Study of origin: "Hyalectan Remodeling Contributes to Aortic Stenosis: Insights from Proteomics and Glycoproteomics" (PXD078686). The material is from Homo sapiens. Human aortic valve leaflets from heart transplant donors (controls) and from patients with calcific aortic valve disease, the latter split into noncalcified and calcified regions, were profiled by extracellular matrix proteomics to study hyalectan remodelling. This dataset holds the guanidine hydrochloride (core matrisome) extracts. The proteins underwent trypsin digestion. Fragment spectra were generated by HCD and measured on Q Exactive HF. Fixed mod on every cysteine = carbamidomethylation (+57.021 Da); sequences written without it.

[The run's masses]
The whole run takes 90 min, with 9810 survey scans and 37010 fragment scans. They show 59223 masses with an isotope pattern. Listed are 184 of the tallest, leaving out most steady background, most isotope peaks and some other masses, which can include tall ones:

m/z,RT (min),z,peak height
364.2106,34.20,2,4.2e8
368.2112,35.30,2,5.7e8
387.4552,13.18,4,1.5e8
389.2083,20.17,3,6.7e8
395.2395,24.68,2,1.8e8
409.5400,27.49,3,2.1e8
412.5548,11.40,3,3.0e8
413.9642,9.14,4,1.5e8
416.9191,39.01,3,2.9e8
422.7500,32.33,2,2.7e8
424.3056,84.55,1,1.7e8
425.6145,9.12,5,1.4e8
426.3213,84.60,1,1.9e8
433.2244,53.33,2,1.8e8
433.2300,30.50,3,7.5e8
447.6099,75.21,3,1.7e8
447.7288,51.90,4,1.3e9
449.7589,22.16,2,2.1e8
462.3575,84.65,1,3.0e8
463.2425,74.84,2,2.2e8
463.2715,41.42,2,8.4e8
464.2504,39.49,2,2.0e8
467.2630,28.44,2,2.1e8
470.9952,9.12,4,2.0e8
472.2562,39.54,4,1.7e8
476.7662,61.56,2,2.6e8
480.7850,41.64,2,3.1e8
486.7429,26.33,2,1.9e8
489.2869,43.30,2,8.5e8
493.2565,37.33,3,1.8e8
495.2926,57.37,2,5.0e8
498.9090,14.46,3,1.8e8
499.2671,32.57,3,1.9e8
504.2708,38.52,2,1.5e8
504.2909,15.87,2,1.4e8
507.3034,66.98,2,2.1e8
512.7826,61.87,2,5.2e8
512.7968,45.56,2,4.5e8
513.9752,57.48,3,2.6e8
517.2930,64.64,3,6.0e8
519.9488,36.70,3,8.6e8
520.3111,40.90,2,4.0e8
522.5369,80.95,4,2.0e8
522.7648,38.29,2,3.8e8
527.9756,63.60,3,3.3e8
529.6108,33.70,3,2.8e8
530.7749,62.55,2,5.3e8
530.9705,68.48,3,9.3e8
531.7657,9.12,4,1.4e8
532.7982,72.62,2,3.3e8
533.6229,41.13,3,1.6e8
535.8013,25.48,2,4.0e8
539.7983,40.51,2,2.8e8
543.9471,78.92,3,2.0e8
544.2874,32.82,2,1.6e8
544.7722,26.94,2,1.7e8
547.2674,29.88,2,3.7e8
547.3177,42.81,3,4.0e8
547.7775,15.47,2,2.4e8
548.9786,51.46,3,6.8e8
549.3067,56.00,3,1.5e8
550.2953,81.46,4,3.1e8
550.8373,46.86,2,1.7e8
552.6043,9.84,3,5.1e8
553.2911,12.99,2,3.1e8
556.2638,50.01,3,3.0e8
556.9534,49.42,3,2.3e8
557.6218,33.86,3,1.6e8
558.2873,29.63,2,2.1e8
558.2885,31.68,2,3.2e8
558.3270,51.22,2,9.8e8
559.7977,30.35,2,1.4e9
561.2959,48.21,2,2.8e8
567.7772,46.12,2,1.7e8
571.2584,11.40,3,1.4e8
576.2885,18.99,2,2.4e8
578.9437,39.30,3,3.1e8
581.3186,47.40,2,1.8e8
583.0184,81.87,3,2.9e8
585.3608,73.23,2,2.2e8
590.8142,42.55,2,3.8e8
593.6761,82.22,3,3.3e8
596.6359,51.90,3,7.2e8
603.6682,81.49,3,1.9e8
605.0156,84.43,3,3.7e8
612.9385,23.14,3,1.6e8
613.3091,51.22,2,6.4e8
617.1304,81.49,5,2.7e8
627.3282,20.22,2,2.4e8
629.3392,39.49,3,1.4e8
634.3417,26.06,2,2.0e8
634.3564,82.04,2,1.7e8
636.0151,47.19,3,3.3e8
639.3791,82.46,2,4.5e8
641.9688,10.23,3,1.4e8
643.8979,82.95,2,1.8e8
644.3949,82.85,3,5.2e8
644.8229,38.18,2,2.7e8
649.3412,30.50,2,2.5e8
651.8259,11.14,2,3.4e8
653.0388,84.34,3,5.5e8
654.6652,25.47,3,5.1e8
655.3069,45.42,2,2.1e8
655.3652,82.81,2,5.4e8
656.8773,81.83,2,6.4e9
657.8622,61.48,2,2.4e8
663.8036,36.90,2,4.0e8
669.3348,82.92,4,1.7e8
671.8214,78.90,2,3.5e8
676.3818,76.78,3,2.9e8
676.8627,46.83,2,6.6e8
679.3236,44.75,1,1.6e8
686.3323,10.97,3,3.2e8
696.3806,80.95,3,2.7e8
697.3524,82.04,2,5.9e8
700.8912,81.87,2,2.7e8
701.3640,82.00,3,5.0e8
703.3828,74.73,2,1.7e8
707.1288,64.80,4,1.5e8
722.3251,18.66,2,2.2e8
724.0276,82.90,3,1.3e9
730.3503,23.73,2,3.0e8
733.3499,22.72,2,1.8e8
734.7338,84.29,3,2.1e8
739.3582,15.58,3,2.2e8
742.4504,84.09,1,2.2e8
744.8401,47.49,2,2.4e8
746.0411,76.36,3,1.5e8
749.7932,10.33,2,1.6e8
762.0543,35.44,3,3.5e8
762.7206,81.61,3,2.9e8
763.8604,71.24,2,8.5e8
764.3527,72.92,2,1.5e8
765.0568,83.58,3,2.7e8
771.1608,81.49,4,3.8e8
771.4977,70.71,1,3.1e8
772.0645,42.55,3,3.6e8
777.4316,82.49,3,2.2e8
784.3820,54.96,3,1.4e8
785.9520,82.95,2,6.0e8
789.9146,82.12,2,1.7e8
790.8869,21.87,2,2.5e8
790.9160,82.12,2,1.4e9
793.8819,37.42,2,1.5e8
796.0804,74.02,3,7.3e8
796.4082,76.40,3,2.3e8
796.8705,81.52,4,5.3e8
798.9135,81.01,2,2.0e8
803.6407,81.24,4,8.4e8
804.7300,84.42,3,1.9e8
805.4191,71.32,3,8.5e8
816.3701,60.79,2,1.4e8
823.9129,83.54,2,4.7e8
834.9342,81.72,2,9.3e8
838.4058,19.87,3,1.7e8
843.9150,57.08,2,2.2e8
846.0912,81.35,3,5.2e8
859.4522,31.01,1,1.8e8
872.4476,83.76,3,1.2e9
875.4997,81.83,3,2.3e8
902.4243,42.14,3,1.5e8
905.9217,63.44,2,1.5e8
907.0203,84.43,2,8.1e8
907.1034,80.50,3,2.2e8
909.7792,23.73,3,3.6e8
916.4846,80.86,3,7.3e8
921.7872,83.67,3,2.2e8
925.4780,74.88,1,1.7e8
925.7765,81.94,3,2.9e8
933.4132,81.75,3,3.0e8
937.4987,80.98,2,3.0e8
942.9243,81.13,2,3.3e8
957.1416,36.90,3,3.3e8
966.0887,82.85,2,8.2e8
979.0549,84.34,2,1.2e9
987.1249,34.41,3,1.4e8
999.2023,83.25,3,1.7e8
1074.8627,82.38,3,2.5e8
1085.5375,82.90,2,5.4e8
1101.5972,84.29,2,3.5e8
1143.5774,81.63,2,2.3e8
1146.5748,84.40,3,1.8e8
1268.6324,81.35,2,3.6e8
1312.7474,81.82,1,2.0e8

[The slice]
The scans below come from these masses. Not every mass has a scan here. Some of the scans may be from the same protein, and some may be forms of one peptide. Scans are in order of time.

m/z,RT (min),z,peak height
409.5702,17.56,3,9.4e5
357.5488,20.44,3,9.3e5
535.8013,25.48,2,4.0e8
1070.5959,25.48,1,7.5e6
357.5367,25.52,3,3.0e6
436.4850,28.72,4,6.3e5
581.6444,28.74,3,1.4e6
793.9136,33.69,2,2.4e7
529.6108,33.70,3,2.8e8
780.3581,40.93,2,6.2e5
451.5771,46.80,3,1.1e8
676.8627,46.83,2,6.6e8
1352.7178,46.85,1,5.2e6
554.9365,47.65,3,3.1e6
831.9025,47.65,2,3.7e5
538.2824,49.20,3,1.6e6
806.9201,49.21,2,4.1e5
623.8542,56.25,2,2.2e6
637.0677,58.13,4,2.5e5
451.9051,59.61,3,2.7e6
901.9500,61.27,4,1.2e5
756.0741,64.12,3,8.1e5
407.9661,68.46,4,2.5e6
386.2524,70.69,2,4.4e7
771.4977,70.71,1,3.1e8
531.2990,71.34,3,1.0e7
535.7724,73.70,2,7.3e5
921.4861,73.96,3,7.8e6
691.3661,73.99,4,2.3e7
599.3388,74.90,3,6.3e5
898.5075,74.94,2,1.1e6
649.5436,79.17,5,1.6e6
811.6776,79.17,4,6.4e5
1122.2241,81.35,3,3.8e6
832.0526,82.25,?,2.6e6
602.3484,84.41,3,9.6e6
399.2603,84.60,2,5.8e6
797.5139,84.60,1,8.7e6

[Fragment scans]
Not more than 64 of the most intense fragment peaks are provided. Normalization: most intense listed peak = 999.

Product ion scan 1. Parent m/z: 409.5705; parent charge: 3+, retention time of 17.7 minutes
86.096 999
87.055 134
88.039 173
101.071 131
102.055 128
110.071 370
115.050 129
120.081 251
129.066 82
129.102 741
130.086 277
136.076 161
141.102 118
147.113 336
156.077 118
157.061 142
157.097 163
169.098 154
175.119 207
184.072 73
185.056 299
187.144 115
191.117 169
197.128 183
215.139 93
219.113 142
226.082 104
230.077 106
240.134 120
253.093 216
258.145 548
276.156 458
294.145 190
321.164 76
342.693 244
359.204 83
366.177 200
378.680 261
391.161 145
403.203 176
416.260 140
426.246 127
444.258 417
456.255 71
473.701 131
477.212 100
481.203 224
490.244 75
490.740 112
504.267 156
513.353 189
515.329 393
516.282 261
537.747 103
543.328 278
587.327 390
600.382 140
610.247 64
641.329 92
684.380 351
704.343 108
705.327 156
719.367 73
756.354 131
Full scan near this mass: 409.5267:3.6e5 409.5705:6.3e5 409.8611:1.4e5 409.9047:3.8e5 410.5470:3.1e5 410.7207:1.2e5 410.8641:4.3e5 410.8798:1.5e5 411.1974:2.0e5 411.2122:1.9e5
Marked peaks:
mz,ion
175.12,y1 +R
403.20,y3 +NN
587.33,y5 +AI
684.38,y6 +P
342.69,y6^2
444.26,b4
543.33,b5 +V
426.25,b4-18
416.26,a4
515.33,a5
86.10,immonium L/I
87.06,immonium N
Rank 1: RISSVPAINNR
Estimated confidence: almost certain
Other candidates: n/a
Source protein: Prolargin (PRELP, P51888)

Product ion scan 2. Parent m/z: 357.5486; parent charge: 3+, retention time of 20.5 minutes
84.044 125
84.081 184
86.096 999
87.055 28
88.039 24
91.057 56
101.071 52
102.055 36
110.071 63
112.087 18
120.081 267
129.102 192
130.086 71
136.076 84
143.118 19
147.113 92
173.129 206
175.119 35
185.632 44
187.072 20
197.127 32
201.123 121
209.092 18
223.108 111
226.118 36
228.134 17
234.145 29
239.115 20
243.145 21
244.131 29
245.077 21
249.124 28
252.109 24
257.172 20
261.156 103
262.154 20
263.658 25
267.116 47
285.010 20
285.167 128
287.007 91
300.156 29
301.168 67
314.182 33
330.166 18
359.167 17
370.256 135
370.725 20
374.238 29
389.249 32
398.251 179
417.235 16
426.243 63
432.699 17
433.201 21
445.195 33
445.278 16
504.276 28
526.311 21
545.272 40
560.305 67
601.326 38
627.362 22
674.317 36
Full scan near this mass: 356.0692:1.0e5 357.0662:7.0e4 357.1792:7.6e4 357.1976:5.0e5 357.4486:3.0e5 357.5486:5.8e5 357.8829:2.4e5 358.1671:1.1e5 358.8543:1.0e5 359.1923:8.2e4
Marked peaks:
mz,ion
147.11,y1 +K
261.16,y2 +N
374.24,y3 +I
445.28,y4 +A
560.31,y5 +D
285.17,b2 +RQ
398.25,b3 +I
129.10,y1-18
130.09,y1-17
243.15,y2-18
244.13,y2-17
257.17,a2
370.26,a3
187.07,DA internal
228.13,IN internal
300.16,IDA internal
84.04,immonium Q-17
84.08,immonium K-17
86.10,immonium L/I
87.06,immonium N
88.04,immonium D
101.07,immonium Q
112.09,immonium R-17
Rank 1: RQIIDAINK
Estimated confidence: almost certain
Other candidates: n/a
Source protein: Collagen alpha-3(VI) chain (COL6A3, P12111)

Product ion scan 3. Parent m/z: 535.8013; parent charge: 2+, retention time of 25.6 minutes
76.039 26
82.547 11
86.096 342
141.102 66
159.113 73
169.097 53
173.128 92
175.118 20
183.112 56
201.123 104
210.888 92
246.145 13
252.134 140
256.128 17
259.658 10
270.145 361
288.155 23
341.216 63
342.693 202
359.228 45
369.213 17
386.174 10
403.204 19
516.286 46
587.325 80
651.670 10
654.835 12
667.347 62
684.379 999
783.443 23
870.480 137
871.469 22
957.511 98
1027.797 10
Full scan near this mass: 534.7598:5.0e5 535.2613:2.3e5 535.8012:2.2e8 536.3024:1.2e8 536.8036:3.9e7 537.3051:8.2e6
Relative to scan 1, this peptide measures about 156.10 Da lighter. The peaks in common include that scan's y1, y3, y5, y6 and y6^2. Shifted by that mass: that scan's b4 to 288.16 (b3 here).
Marked peaks:
mz,ion
175.12,y1 +R
403.20,y3 +NN
516.29,y4 +I
587.33,y5 +A
684.38,y6 +P
342.69,y6^2
783.44,y7 +V
870.48,y8 +S
957.51,y9 +S
201.12,b2 +IS
288.16,b3 +S
386.17,y3-17
667.35,y6-17
183.11,b2-18
270.15,b3-18
369.21,b4-18
173.13,a2
141.10,PA-28 internal
169.10,PA internal
86.10,immonium L/I
Rank 1: ISSVPAINNR
Estimated confidence: almost certain
Other candidates: n/a
Source protein: Prolargin (PRELP, P51888)

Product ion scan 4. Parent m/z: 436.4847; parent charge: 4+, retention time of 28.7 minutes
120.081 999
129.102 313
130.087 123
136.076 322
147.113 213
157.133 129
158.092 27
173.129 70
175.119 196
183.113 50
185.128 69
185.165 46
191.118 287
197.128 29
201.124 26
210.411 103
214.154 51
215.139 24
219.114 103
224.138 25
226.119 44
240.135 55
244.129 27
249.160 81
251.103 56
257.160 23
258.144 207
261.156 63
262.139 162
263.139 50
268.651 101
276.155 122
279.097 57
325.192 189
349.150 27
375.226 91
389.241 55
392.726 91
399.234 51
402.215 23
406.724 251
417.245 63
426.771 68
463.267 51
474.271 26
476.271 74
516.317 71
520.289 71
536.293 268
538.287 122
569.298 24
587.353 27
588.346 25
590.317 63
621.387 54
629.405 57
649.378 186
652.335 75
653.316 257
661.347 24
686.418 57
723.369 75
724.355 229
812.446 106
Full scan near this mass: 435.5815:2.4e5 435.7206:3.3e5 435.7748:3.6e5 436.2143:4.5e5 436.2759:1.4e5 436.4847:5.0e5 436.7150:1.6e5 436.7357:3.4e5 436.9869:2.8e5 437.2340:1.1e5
Marked peaks:
mz,ion
147.11,y1 +K
276.16,y2 +E
389.24,y3 +I
476.27,y4 +S
590.32,y5 +N
399.23,b3 +RLE
536.29,b4 +H
268.65,b4^2
649.38,b5 +L
325.19,b5^2
812.45,b6 +Y
406.72,b6^2
463.27,b7^2 +L
520.29,b8^2 +N
129.10,y1-18
130.09,y1-17
258.14,y2-18
191.12,b3-18^2
621.39,a5
136.08,immonium Y
Rank 1: RLEHLYLNNNSIEK
Estimated confidence: almost certain
Other candidates: n/a
Source protein: Prolargin (PRELP, P51888)

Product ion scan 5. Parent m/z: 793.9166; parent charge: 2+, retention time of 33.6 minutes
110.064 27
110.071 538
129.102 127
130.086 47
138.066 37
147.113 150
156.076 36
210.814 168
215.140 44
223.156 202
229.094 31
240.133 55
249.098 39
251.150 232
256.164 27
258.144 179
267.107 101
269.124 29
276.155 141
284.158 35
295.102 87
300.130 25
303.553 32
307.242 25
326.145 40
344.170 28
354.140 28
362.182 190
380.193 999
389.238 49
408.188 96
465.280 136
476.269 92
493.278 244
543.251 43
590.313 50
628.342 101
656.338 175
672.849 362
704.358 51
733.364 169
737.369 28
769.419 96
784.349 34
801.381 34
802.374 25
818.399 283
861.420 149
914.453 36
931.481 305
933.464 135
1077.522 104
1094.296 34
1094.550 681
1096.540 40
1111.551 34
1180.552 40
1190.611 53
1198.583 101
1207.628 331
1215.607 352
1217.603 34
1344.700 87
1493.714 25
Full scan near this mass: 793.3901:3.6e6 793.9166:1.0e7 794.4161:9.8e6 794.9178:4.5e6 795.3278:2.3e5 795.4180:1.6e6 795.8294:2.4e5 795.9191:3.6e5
Compared with scan 4, this peptide measures about 156.09 Da lighter. Shared peaks include that scan's y1, y2, y3, y4 and y5. Moved by the same mass: scan 4's b4 to 380.19 (b3 here), b5 to 493.28 (b4 here).
Marked peaks:
mz,ion
147.11,y1 +K
276.16,y2 +E
389.24,y3 +I
476.27,y4 +S
590.31,y5 +N
704.36,y6 +N
818.40,y7 +N
931.48,y8 +L
1094.55,y9 +Y
1207.63,y10 +L
1344.70,y11 +H
672.85,y11^2
737.37,y12^2 +E
380.19,b3 +LEH
493.28,b4 +L
656.34,b5 +Y
769.42,b6 +L
1111.55,b9 +NNN
1198.58,b10 +S
129.10,y1-18
130.09,y1-17
258.14,y2-18
344.17,y6-17^2
801.38,y7-17
914.45,y8-17
1077.52,y9-17
1190.61,y10-17
362.18,b3-18
215.14,a2
465.28,a4
628.34,a5
223.16,HL-28 internal
229.09,NN internal
249.10,EH-18 internal
251.15,HL internal
267.11,EH internal
543.25,EHLY internal
110.07,immonium H
Rank 1: LEHLYLNNNSIEK
Estimated confidence: highly likely
Other candidates: n/a
Source protein: Prolargin (PRELP, P51888)

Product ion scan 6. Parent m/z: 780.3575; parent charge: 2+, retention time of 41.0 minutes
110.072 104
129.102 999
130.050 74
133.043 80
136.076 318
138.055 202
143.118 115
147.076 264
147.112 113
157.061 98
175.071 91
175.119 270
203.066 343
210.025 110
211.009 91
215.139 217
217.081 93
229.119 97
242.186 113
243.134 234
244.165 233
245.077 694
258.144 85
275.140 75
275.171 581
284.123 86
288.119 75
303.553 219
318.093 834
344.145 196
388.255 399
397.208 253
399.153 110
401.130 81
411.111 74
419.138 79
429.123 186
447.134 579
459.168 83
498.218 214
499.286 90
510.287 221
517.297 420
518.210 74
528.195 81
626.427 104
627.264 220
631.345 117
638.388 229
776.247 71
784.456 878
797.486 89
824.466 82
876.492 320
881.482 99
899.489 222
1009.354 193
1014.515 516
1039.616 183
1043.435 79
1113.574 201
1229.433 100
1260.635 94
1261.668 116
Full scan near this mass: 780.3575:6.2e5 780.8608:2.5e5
Marked peaks:
mz,ion
147.08,y1 +Q
275.17,y2 +K
388.26,y3 +L
517.30,y4 +E
784.46,y7 +PAV
899.49,y8 +D
1014.52,y9 +D
1113.57,y10 +V
203.07,b2 +SD
318.09,b3 +D
447.13,b4 +E
776.25,b7 +VDD
130.05,y1-17
258.14,y2-17
499.29,y4-18
881.48,y8-18
429.12,b4-18
528.20,b5-18
175.07,a2
419.14,a4
215.14,EL-28 internal
217.08,DE-28 internal
229.12,EV internal
242.19,LK internal
243.13,EL internal
245.08,DE internal
284.12,DPA internal
344.15,DEV internal
397.21,PAVE internal
399.15,DDPA internal
459.17,DDEV internal
638.39,PAVELK internal
Rank 1: SDDEVDDPAVELKQ
Estimated confidence: almost certain
Other candidates: n/a
Source protein: Collagen alpha-3(VI) chain (COL6A3, P12111)

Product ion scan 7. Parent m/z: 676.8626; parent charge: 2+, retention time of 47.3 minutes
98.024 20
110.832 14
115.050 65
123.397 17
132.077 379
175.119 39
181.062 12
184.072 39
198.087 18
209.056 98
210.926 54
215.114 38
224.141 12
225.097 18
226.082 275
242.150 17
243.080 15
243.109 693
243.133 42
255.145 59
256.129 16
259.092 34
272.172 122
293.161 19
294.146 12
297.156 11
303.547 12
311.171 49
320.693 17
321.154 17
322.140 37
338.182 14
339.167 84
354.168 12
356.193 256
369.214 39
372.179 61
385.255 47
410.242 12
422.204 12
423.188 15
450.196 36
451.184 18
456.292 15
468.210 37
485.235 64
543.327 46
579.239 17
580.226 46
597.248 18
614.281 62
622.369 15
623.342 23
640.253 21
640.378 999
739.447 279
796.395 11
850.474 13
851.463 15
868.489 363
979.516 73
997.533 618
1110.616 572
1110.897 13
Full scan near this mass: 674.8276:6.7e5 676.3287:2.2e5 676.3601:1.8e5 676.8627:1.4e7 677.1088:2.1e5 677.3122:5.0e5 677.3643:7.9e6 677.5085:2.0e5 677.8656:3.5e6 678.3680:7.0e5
Marked peaks:
mz,ion
175.12,y1 +R
272.17,y2 +P
385.26,y3 +L
456.29,y4 +A
543.33,y5 +S
640.38,y6 +P
320.69,y6^2
739.45,y7 +V
868.49,y8 +E
997.53,y9 +E
1110.62,y10 +L
243.11,b2 +NQ
356.19,b3 +L
485.24,b4 +E
614.28,b5 +E
255.15,y2-17
622.37,y6-18
850.47,y8-18
851.46,y8-17
979.52,y9-18
225.10,b2-18
226.08,b2-17
338.18,b3-18
339.17,b3-17
468.21,b4-17
597.25,b5-17
215.11,a2
242.15,QL internal
243.13,LE internal
256.13,PSA internal
259.09,EE internal
354.17,LEE-18 internal
369.21,PSAL internal
372.18,LEE internal
Rank 1: NQLEEVPSALPR
Estimated confidence: almost certain
Other candidates: n/a
Source protein: Prolargin (PRELP, P51888)

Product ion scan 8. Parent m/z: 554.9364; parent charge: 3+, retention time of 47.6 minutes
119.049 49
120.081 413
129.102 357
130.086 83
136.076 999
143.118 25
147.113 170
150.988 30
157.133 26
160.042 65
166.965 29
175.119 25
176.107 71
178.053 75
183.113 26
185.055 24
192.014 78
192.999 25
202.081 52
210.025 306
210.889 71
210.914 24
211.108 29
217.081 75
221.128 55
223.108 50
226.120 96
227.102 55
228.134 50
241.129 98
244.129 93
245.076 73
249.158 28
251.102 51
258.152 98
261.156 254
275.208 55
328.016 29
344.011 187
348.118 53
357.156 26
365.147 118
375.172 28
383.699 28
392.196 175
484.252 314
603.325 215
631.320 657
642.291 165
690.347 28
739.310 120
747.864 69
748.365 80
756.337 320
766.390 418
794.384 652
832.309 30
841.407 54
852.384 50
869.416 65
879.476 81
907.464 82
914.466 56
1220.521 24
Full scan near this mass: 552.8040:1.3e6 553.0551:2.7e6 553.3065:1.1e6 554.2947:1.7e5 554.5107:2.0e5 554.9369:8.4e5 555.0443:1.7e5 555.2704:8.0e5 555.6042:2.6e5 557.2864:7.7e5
Marked peaks:
mz,ion
147.11,y1 +K
261.16,y2 +N
392.20,y3 +M
642.29,y5 +SY
756.34,y6 +N
869.42,y7 +L
484.25,b4
631.32,b5 +F
794.38,b6 +Y
907.46,b7 +L
129.10,y1-18
130.09,y1-17
244.13,y2-17
375.17,y3-17
739.31,y6-17
852.38,y7-17
241.13,b2-17
603.33,a5
766.39,a6
879.48,a7
202.08,NS internal
223.11,SY-28 internal
227.10,PE internal
228.13,LN internal
251.10,SY internal
365.15,NSY internal
120.08,immonium F
136.08,immonium Y
Rank 1: TRPEFYLNSYMNK
Estimated confidence: almost certain
Other candidates: n/a
Source protein: Collagen alpha-3(VI) chain (COL6A3, P12111)

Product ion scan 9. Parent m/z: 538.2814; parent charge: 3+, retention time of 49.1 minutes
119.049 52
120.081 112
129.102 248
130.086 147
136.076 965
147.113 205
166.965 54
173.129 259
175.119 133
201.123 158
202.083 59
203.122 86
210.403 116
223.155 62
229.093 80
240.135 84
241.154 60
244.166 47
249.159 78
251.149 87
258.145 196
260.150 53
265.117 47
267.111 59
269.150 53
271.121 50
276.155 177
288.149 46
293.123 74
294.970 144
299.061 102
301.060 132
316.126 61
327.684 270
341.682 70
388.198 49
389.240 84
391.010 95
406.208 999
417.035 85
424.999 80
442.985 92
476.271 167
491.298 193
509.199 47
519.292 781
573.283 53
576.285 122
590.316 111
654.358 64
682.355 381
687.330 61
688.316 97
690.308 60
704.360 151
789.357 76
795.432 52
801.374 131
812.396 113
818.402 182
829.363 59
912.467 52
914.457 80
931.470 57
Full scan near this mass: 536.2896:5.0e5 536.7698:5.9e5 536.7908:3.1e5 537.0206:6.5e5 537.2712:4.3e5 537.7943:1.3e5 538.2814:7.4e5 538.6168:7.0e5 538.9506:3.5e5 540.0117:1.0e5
Relative to scan 5, the neutral mass is about 26.00 Da heavier. Recurring here: that scan's y1, y2, y3, y4, y5, y6 and y7. Moved by the same mass: scan 5's b4 to 519.29, b5 to 682.36, b6 to 795.43.
Marked peaks:
mz,ion
147.11,y1 +K
276.16,y2 +E
389.24,y3 +I
476.27,y4 +S
590.32,y5 +N
704.36,y6 +N
818.40,y7 +N
269.15,b2 +[+26.0157]-LE
406.21,b3 +H
519.29,b4 +L
260.15,b4^2
682.36,b5 +Y
341.68,b5^2
795.43,b6 +L
129.10,y1-18
130.09,y1-17
258.15,y2-18
573.28,y5-17
687.33,y6-17
801.37,y7-17
914.46,y8-17
388.20,b3-18
241.15,a2
491.30,a4
654.36,a5
173.13,SI-28 internal
201.12,SI internal
202.08,NS internal
223.16,HL-28 internal
229.09,NN internal
251.15,HL internal
267.11,EH internal
316.13,NNS internal
136.08,immonium Y
Rank 1: [+26.0157]-LEHLYLNNNSIEK
Estimated confidence: highly likely
Other candidates: n/a
Source protein: Prolargin (PRELP, P51888)

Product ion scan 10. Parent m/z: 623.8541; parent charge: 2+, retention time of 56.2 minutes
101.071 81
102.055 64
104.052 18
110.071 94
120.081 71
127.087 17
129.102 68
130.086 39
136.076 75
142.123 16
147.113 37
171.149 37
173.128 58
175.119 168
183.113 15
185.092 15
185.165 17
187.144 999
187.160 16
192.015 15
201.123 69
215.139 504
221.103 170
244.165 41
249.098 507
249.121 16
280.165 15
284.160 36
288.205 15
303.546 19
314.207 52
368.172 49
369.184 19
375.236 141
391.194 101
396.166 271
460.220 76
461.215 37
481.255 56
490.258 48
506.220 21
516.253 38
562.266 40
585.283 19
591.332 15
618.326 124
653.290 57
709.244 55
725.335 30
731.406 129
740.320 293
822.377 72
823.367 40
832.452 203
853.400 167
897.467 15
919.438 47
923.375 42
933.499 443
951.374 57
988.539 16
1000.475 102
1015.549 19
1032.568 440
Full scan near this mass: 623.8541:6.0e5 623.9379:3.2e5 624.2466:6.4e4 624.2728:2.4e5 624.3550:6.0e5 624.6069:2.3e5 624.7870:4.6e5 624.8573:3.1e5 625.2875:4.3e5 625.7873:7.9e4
Marked peaks:
mz,ion
175.12,y1 +R
288.21,y2 +I
375.24,y3 +S
490.26,y4 +D
618.33,y5 +Q
731.41,y6 +L
832.45,y7 +T
933.50,y8 +T
1032.57,y9 +V
215.14,b2 +TI
314.21,b3 +V
1015.55,y9-17
187.14,a2
173.13,VT-28 internal
183.11,VT-18 internal
201.12,VT internal
101.07,immonium Q
Rank 1: TIVTTLQDSIR
Estimated confidence: almost certain
Other candidates: n/a
Source protein: Thrombospondin-1 (THBS1, P07996)

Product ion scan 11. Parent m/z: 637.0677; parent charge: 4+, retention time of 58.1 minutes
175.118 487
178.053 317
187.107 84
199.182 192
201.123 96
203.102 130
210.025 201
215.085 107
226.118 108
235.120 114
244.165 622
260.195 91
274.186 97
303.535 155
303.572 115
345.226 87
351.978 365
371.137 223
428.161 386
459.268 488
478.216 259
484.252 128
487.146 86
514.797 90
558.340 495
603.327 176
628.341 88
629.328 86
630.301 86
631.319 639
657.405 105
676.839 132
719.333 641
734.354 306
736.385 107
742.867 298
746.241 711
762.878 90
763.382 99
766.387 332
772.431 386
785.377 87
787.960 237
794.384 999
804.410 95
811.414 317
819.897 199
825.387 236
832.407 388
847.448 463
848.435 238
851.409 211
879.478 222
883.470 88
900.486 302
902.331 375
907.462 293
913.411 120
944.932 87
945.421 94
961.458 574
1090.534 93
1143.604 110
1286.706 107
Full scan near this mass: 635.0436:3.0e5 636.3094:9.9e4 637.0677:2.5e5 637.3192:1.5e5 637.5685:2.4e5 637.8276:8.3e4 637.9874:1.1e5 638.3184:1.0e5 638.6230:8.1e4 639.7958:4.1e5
Compared with scan 8, the neutral mass is about 882.45 Da heavier. The peaks in common include that scan's b4, b5, b6 and b7. Moved by the same mass: that scan's y2 to 1143.60 (y10 here).
Marked peaks:
mz,ion
175.12,y1 +R
274.19,y2 +V
345.23,y3 +A
459.27,y4 +N
558.34,y5 +V
657.41,y6 +V
772.43,y7 +D
900.49,y8 +Q
514.80,y9^2 +K
1143.60,y10 +N[+0.9840]
762.88,y13^2 +SYM
819.90,y14^2 +N
763.38,y19^3
484.25,b4
631.32,b5 +F
794.38,b6 +Y
907.46,b7 +L
944.93,b15^2
630.30,b15^3
734.35,b18^3 +VVN
883.47,y8-17
629.33,y11-17^2
1090.53,b9-18
603.33,a5
766.39,a6
879.48,a7
Rank 1: TRPEFYLNSYMN[+0.9840]KQDVVNAVR
Estimated confidence: highly likely
Other candidates: n/a
Source protein: Collagen alpha-3(VI) chain (COL6A3, P12111)

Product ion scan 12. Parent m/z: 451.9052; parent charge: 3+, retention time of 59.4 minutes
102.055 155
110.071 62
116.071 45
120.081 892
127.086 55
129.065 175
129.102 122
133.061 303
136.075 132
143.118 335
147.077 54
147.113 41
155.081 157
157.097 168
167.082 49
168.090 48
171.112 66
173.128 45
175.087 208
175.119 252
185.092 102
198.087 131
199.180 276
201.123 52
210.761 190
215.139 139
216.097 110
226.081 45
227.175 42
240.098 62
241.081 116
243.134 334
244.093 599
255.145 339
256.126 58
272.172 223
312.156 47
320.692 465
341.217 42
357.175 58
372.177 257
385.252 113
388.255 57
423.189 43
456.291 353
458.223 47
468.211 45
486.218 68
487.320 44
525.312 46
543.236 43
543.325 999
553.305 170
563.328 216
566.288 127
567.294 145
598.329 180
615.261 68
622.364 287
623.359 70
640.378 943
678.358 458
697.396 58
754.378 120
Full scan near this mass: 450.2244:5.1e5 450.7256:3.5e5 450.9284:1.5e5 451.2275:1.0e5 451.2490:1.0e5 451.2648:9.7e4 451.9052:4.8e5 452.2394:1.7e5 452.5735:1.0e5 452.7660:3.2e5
Compared with scan 7, the neutral mass is about 0.98 Da heavier. Recurring here: scan 7's y1, y2, y3, y4, y5, y6 and y6^2. Shifted by that mass: that scan's b2 to 244.09, b3 to 357.18, b4 to 486.22, b5 to 615.26.
Marked peaks:
mz,ion
175.12,y1 +R
272.17,y2 +P
385.25,y3 +L
456.29,y4 +A
543.33,y5 +S
640.38,y6 +P
320.69,y6^2
244.09,b2 +N[+0.9840]Q
357.18,b3 +L
486.22,b4 +E
615.26,b5 +E
255.15,y2-17
525.31,y5-18
622.36,y6-18
226.08,b2-18
468.21,b4-18
216.10,a2
458.22,a4
157.10,PS-28 internal
167.08,PS-18 internal
185.09,PS internal
215.14,LE-28 internal
243.13,LE internal
372.18,LEE internal
102.06,immonium E
Rank 1: N[+0.9840]QLEEVPSALPR
Estimated confidence: highly likely
Other candidates: NQ[+0.9840]LEEVPSALPR, less likely
Same sequence; the site is what is uncertain.
Source protein: Prolargin (PRELP, P51888)

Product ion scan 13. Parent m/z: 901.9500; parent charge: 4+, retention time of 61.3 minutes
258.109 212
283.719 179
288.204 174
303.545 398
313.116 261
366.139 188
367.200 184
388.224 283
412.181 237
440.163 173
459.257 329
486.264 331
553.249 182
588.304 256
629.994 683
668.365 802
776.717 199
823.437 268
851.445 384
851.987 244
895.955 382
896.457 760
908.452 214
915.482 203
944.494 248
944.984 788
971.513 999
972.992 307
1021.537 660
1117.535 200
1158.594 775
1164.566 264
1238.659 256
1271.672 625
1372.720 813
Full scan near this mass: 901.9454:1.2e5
Marked peaks:
mz,ion
388.22,y4
971.51,y10
486.26,y10^2
1238.66,y13 +PGL
668.37,y14^2 +P
895.96,y19^2
944.49,y20^2 +P
629.99,y20^3
972.99,y21^2 +G
908.45,b10
1021.54,b11 +L
1117.54,b12-17
258.11,P[+15.9949]GS internal
367.20,P[+15.9949]GPV internal
553.25,PPGPM[+15.9949]G internal
896.46,y19^2 13C
Rank 1: GIP[+15.9949]GPVGEQGLP[+15.9949]GSP[+15.9949]GPDGPPGPM[+15.9949]GPPGLP[+15.9949]GLKGDSGPK
Estimated confidence: less likely
Other candidates: GIP[+15.9949]GPVGEQGLPGSP[+15.9949]GP[+15.9949]DGPP[+15.9949]GPMGPPGLP[+15.9949]GLKGDSGPK, less likely
Same sequence; the site is what is uncertain.
Source protein: Collagen alpha-1(V) chain (COL5A1, P20908), if the peptide is right

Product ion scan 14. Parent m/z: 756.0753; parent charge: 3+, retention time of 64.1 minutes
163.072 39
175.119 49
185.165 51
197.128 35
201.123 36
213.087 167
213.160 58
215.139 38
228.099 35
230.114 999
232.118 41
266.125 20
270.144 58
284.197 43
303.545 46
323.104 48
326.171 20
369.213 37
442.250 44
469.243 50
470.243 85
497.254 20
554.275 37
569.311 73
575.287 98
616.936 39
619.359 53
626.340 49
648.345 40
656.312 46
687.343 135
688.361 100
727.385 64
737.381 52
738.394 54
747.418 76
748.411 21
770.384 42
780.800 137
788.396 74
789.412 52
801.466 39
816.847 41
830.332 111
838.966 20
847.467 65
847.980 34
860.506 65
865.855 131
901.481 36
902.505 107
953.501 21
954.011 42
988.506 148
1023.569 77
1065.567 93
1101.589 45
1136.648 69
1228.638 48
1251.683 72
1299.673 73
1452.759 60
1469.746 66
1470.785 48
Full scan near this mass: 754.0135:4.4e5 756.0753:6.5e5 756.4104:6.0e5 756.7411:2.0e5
Marked peaks:
mz,ion
230.11,y2 +PN
197.13,b2 +VP
369.21,b4 +TA
619.36,b6 +IH
747.42,b7 +Q
860.51,b8 +L
1023.57,b9 +Y
1136.65,b10 +L
1251.68,b11 +D
626.34,b11^2
1452.76,b13 +SN
847.47,b15^2 +KI
213.09,y2-17
326.17,y3-17
838.97,b15-17^2
953.50,b17-18^2
954.01,b17-17^2
215.14,TI internal
266.13,HQ internal
270.14,PTA internal
648.35,PTAIHQ internal
Rank 1: VPTAIHQLYLDSNKIETIPN
Estimated confidence: almost certain
Other candidates: n/a
Source protein: Prolargin (PRELP, P51888)

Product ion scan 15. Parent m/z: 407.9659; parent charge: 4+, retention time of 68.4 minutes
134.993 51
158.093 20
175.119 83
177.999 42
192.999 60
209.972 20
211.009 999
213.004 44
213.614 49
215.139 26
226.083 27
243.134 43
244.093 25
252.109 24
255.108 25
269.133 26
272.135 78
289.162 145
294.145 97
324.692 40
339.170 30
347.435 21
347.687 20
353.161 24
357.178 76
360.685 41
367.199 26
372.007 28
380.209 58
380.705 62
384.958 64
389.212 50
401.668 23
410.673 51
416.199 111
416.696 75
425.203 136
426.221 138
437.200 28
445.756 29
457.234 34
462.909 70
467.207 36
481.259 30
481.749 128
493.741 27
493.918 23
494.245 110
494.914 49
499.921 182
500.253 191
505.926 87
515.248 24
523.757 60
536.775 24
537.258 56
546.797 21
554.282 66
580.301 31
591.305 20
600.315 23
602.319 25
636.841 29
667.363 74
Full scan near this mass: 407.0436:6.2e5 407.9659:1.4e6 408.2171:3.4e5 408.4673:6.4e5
Marked peaks:
mz,ion
175.12,y1 +R
289.16,y2 +N
426.22,y3 +H
213.61,y3^2
554.28,y4 +Q
667.36,y5 +L
410.67,y6^2 +D[+37.9469]
523.76,y8^2 +LL
580.30,y9^2 +L
636.84,y10^2 +L
462.91,y11^3 +N
347.44,y11^4
505.93,y12^3 +E
243.13,b2 +LE
357.18,b3 +N
158.09,y1-17
272.14,y2-17
537.26,y4-17
269.13,y4-17^2
401.67,y6-18^2
515.25,y8-17^2
339.17,b3-18
215.14,a2
347.69,y11^4 13C
Rank 1: LENLLLLDLQHNR and a calcium ion in place of two protons (+37.947 Da), position not fixed by the fragments
Estimated confidence: highly likely
Other candidates: n/a
Source protein: Prolargin (PRELP, P51888)

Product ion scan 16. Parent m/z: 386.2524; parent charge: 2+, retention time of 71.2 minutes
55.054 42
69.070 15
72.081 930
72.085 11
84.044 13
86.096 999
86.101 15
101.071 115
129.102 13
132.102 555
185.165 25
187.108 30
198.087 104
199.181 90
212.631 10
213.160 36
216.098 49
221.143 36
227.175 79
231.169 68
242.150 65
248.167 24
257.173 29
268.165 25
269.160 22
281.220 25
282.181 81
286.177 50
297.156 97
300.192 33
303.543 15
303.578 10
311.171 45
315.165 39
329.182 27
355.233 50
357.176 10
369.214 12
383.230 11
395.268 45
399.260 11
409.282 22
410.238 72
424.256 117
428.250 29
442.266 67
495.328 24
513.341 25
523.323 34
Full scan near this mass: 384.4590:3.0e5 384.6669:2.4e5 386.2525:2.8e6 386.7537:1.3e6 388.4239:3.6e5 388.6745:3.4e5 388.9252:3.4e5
Marked peaks:
mz,ion
132.10,y1 +I
231.17,y2 +V
227.18,b2 +LL
355.23,b3 +Q
442.27,b4 +S
213.16,y2-18
399.26,y4-18
424.26,b4-18
523.32,b5-18
199.18,a2
187.11,SV internal
198.09,QS-18 internal
216.10,QS internal
242.15,LQ internal
268.17,SVV-18 internal
286.18,SVV internal
297.16,QSV-18 internal
311.17,LQS-18 internal
315.17,QSV internal
329.18,LQS internal
428.25,LQSV internal
72.08,immonium V
84.04,immonium Q-17
86.10,immonium L/I
101.07,immonium Q
Rank 1: LLQSVVI
Estimated confidence: highly likely
Other candidates: n/a
Source protein: Prolargin (PRELP, P51888)

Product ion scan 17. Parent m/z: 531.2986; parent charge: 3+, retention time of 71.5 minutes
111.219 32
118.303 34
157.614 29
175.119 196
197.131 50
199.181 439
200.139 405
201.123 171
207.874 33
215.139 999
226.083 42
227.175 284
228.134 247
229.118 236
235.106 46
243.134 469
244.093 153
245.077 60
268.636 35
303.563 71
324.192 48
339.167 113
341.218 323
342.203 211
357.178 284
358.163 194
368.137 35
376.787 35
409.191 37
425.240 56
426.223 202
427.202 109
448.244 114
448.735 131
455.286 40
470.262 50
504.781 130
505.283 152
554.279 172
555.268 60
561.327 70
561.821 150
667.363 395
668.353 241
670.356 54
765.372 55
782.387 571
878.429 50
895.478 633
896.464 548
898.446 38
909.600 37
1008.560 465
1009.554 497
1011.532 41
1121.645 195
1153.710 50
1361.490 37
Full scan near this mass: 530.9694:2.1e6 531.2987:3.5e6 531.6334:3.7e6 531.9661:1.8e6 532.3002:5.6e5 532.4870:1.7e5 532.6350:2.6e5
Relative to scan 15, this peptide measures about 36.96 Da lighter. The peaks in common include that scan's b2, y1, y3, y4 and y5.
Marked peaks:
mz,ion
175.12,y1 +R
426.22,y3 +HN
554.28,y4 +Q
667.36,y5 +L
782.39,y6 +D
895.48,y7 +L
448.24,y7^2
1008.56,y8 +L
504.78,y8^2
1121.65,y9 +L
561.33,y9^2
243.13,b2 +LE
358.16,b3 +N[+0.9840]
409.19,y3-17
765.37,y6-17
215.14,a2
199.18,LL-28 internal
201.12,N[+0.9840]L-28 internal
227.18,LL internal
229.12,N[+0.9840]L internal
245.08,EN[+0.9840] internal
342.20,N[+0.9840]LL internal
357.18,DLQ internal
455.29,N[+0.9840]LLL internal
470.26,LDLQ internal
505.28,y8^2 13C
Rank 1: LEN[+0.9840]LLLLDLQHNR
Estimated confidence: highly likely
Other candidates: n/a
Source protein: Prolargin (PRELP, P51888)

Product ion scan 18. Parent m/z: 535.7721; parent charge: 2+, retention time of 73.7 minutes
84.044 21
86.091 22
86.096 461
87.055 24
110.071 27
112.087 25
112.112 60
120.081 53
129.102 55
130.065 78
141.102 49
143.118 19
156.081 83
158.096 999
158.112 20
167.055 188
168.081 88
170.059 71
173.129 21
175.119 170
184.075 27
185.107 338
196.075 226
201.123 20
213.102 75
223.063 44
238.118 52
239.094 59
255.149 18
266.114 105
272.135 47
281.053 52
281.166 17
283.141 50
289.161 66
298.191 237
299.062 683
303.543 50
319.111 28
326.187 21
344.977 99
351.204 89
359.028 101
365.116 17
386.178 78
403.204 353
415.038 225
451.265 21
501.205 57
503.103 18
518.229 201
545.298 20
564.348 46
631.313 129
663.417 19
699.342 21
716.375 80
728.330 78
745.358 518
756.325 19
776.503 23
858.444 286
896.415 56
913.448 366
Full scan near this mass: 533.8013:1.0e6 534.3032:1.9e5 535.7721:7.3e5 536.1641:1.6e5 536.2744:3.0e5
Marked peaks:
mz,ion
175.12,y1 +R
289.16,y2 +N
403.20,y3 +N
518.23,y4 +D
631.31,y5 +L
745.36,y6 +N
858.44,y7 +I
213.10,b1 +[+26.0157]-W
326.19,b2 +I
896.42,b7
272.14,y2-17
386.18,y3-17
501.21,y4-17
728.33,y6-17
185.11,a1
298.19,a2
86.10,immonium L/I
87.06,immonium N
112.09,immonium R-17
Rank 1: [+26.0157]-WINLDNNR
Estimated confidence: highly likely
Other candidates: n/a
Source protein: Prolargin (PRELP, P51888)

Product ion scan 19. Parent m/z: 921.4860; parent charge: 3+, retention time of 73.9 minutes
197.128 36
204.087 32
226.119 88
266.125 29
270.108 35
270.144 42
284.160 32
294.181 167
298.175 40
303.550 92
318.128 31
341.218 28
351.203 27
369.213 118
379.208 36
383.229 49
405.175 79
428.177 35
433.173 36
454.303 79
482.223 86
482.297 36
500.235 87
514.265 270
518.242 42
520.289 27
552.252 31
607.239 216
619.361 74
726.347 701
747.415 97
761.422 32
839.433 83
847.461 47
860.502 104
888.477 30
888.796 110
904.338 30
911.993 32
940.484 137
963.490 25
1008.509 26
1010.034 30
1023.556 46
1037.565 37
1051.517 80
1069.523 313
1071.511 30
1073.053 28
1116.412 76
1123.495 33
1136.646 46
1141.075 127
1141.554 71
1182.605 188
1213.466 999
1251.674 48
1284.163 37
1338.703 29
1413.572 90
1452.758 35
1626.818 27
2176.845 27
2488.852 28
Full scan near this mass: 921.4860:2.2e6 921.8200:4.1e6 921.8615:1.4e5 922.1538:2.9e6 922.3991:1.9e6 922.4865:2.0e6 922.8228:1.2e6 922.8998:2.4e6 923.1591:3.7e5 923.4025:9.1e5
Against scan 14, this peptide measures about 496.23 Da heavier. The peaks in common include that scan's b6, b7, b8, b9, b10, b11, b13 and b15^2. Moved by the same mass: scan 14's y2 to 726.35 (y6 here).
Marked peaks:
mz,ion
294.18,y2 +FK
514.27,y4 +GY
726.35,y6 +PN[+0.9840]
839.43,y7 +I
940.48,y8 +T
1069.52,y9 +E
1182.61,y10 +I
1626.82,y14
1008.51,y17^2 +LYL
1141.08,y19^2 +HQ
197.13,b2 +VP
298.18,b3 +T
369.21,b4 +A
482.30,b5 +I
619.36,b6 +H
747.42,b7 +Q
860.50,b8 +L
1023.56,b9 +Y
1136.65,b10 +L
1251.67,b11 +D
1338.70,b12 +S
1452.76,b13 +N
847.46,b15^2 +KI
911.99,b16^2 +E
1051.52,y9-18
351.20,b4-18
1010.03,b18-18^2
341.22,a4
454.30,a5
266.13,HQ internal
270.11,PN[+0.9840]G internal
270.14,PTA internal
379.21,IHQ internal
383.23,PTAI internal
433.17,PN[+0.9840]GY internal
520.29,PTAIH internal
Rank 1: VPTAIHQLYLDSNKIETIPN[+0.9840]GYFK
Estimated confidence: almost certain
Other candidates: n/a
Source protein: Prolargin (PRELP, P51888)

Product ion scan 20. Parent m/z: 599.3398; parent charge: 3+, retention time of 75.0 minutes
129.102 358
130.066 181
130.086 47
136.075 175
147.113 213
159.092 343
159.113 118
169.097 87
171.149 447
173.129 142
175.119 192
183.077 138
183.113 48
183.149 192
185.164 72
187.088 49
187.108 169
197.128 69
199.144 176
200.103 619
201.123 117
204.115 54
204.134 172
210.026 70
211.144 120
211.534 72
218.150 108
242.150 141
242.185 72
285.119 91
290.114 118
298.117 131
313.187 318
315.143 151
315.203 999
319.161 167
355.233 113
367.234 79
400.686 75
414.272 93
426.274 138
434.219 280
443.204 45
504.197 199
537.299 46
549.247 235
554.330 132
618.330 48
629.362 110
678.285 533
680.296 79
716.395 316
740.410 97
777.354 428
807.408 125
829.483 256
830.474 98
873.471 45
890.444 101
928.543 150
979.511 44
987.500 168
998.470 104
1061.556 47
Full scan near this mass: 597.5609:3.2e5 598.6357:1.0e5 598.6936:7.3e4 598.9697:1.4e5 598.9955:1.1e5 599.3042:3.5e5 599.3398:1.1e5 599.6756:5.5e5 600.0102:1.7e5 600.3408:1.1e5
Marked peaks:
mz,ion
147.11,y1 +K
218.15,y2 +A
315.20,y3 +P
414.27,y4 +V
629.36,y6 +NT
716.40,y7 +S
829.48,y8 +L
928.54,y9 +V
200.10,b2 +AQ
313.19,b3 +I
426.27,b4 +L
554.33,b5 +Q
740.41,b6 +W
129.10,y1-18
130.09,y1-17
201.12,y2-17
183.08,b2-17
537.30,b5-17
355.23,QIL internal
443.20,QWQ internal
159.09,immonium W
Rank 1: AQILQWQVLSNTVPAK
Estimated confidence: almost certain
Other candidates: n/a
Source protein: Kappa-casein (CSN3, P02668, Bos taurus), a common contaminant

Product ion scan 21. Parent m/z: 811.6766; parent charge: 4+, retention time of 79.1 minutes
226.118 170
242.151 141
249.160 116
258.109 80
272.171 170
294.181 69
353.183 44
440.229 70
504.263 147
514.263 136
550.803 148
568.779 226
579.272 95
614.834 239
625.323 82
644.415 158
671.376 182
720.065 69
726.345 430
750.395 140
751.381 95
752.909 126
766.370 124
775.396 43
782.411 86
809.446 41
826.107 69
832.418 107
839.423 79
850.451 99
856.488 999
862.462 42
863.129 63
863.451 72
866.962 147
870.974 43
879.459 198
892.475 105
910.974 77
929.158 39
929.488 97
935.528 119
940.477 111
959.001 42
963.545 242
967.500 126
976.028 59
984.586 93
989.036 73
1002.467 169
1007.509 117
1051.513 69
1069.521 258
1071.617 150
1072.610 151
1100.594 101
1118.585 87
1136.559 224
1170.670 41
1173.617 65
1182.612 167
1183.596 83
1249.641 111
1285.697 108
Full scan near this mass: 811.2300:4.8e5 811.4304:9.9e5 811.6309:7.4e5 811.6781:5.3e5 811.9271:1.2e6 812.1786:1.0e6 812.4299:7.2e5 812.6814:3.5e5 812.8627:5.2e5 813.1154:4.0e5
Against scan 19, this peptide measures about 481.24 Da heavier. Shared peaks include scan 19's y2, y4, y6, y7, y8, y9 and y10. Moved by the same mass: scan 19's b4 to 850.45 (b8 here), b5 to 963.55 (b9 here), b6 to 1100.59 (b10 here).
Marked peaks:
mz,ion
294.18,y2 +FK
514.26,y4 +GY
726.35,y6 +PN[+0.9840]
839.42,y7 +I
940.48,y8 +T
1069.52,y9 +E
1182.61,y10 +I
850.45,b8
963.55,b9 +I
1100.59,b10 +H
550.80,b10^2
614.83,b11^2 +Q
671.38,b12^2 +L
752.91,b13^2 +Y
809.45,b14^2 +L
866.96,b15^2 +D
967.50,b17^2 +SN
1051.51,y9-18
959.00,b17-17^2
1072.61,a10
Rank 1: MPPRVPTAIHQLYLDSNKIETIPN[+0.9840]GYFK
Estimated confidence: almost certain
Other candidates: n/a
Source protein: Prolargin (PRELP, P51888)

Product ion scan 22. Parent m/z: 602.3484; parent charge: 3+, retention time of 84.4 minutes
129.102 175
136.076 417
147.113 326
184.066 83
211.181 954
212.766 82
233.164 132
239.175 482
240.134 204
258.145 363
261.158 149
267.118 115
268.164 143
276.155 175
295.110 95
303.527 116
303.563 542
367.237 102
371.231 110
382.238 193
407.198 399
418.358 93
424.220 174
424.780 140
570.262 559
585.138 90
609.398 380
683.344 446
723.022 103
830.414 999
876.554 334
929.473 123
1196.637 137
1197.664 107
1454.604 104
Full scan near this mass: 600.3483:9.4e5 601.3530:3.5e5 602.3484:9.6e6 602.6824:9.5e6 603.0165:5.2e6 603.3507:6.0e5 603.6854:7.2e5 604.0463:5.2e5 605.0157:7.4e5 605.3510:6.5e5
Marked peaks:
mz,ion
147.11,y1 +K
276.16,y2 +E
407.20,y3 +M
570.26,y4 +Y
683.34,y5 +L
830.41,y6 +F
929.47,y7 +V
1196.64,y10 +PGL
239.18,b2 +[+26.0157]-VL
609.40,b5 +EKL
382.24,b7^2 +PG
876.55,b8 +L
129.10,y1-18
258.15,y2-18
211.18,a2
233.16,FL-28 internal
261.16,FL internal
267.12,YM-28 internal
268.16,LPG internal
295.11,YM internal
367.24,PGLV internal
371.23,LEK internal
424.22,FLY internal
136.08,immonium Y
Rank 1: [+26.0157]-VLEKLPGLVFLYMEK
Estimated confidence: highly likely
Other candidates: n/a
Source protein: Prolargin (PRELP, P51888)

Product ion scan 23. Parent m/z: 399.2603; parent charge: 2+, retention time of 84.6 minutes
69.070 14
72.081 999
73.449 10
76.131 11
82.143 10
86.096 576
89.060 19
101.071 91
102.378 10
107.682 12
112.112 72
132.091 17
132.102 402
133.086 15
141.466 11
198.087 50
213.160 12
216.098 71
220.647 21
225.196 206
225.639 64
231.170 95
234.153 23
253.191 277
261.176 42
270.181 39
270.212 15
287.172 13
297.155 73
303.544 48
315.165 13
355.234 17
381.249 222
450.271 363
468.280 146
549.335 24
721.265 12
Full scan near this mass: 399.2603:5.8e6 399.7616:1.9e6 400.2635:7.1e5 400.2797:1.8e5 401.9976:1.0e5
Relative to scan 16, this peptide measures about 26.02 Da heavier. Shared peaks include scan 16's y1 and y2. Moved by the same mass: scan 16's b2 to 253.19, b3 to 381.25, b4 to 468.28.
Marked peaks:
mz,ion
132.10,y1 +I
231.17,y2 +V
253.19,b2 +[+26.0157]-LL
381.25,b3 +Q
468.28,b4 +S
213.16,y2-18
450.27,b4-18
549.34,b5-18
112.11,a1
225.20,a2
198.09,QS-18 internal
216.10,QS internal
297.16,QSV-18 internal
315.17,QSV internal
72.08,immonium V
86.10,immonium L/I
101.07,immonium Q
Rank 1: [+26.0157]-LLQSVVI
Estimated confidence: highly likely
Other candidates: n/a
Source protein: Prolargin (PRELP, P51888)

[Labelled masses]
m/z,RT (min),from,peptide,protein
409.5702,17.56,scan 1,RISSVPAINNR,PRELP
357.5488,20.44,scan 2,RQIIDAINK,COL6A3
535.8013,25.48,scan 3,ISSVPAINNR,PRELP
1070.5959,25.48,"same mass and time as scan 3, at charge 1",ISSVPAINNR,PRELP
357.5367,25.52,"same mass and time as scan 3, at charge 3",ISSVPAINNR,PRELP
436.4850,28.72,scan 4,RLEHLYLNNNSIEK,PRELP
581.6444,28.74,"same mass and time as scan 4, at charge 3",RLEHLYLNNNSIEK,PRELP
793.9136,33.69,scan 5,LEHLYLNNNSIEK,PRELP
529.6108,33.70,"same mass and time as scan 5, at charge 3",LEHLYLNNNSIEK,PRELP
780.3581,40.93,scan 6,SDDEVDDPAVELKQ,COL6A3
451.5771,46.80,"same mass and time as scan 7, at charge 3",NQLEEVPSALPR,PRELP
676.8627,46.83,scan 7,NQLEEVPSALPR,PRELP
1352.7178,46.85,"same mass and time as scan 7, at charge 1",NQLEEVPSALPR,PRELP
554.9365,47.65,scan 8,TRPEFYLNSYMNK,COL6A3
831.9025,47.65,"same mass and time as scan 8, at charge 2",TRPEFYLNSYMNK,COL6A3
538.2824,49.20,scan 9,[+26.0157]-LEHLYLNNNSIEK,PRELP
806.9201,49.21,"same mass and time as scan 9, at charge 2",[+26.0157]-LEHLYLNNNSIEK,PRELP
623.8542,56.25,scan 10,TIVTTLQDSIR,THBS1
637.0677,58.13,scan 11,TRPEFYLNSYMN[+0.9840]KQDVVNAVR,COL6A3
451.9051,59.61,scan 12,N[+0.9840]QLEEVPSALPR (site uncertain),PRELP
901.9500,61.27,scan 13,GIP[+15.9949]GPVGEQGLP[+15.9949]GSP[+15.9949]GPDGPPGPM[+15.9949]GPPGLP[+15.9949]GLKGDSGPK (only a guess),"COL5A1, if the peptide is right"
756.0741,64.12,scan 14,VPTAIHQLYLDSNKIETIPN,PRELP
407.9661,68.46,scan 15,LENLLLLDLQHNR + a calcium ion in place of two protons (+37.947 Da) (site open),PRELP
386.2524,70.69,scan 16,LLQSVVI,PRELP
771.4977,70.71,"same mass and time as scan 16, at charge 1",LLQSVVI,PRELP
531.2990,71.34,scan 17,LEN[+0.9840]LLLLDLQHNR,PRELP
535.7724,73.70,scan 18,[+26.0157]-WINLDNNR,PRELP
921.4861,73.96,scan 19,VPTAIHQLYLDSNKIETIPN[+0.9840]GYFK,PRELP
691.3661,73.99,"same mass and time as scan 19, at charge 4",VPTAIHQLYLDSNKIETIPN[+0.9840]GYFK,PRELP
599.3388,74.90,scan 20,AQILQWQVLSNTVPAK,"CSN3 of Bos taurus, a contaminant"
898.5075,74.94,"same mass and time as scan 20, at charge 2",AQILQWQVLSNTVPAK,"CSN3 of Bos taurus, a contaminant"
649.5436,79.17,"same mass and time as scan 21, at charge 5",MPPRVPTAIHQLYLDSNKIETIPN[+0.9840]GYFK,PRELP
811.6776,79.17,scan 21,MPPRVPTAIHQLYLDSNKIETIPN[+0.9840]GYFK,PRELP
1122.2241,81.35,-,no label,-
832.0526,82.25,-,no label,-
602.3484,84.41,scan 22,[+26.0157]-VLEKLPGLVFLYMEK,PRELP
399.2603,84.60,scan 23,[+26.0157]-LLQSVVI,PRELP
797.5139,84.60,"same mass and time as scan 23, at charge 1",[+26.0157]-LLQSVVI,PRELP

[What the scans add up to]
- Scans 1, 3, 4, 5, 7, 9, 12, 14, 15, 16, 17, 18, 19, 21, 22 and 23: 12 peptides of Prolargin (PRELP, P51888). These scans cover residues 130-137, 145-171, 194-206, 236-263, 302-325 and 376-382 of its 382 residues.
- Scans 2, 6, 8 and 11: 4 peptides of Collagen alpha-3(VI) chain (COL6A3, P12111). These scans cover residues 1076-1096, 1348-1361 and 1700-1708 of its 3177 residues.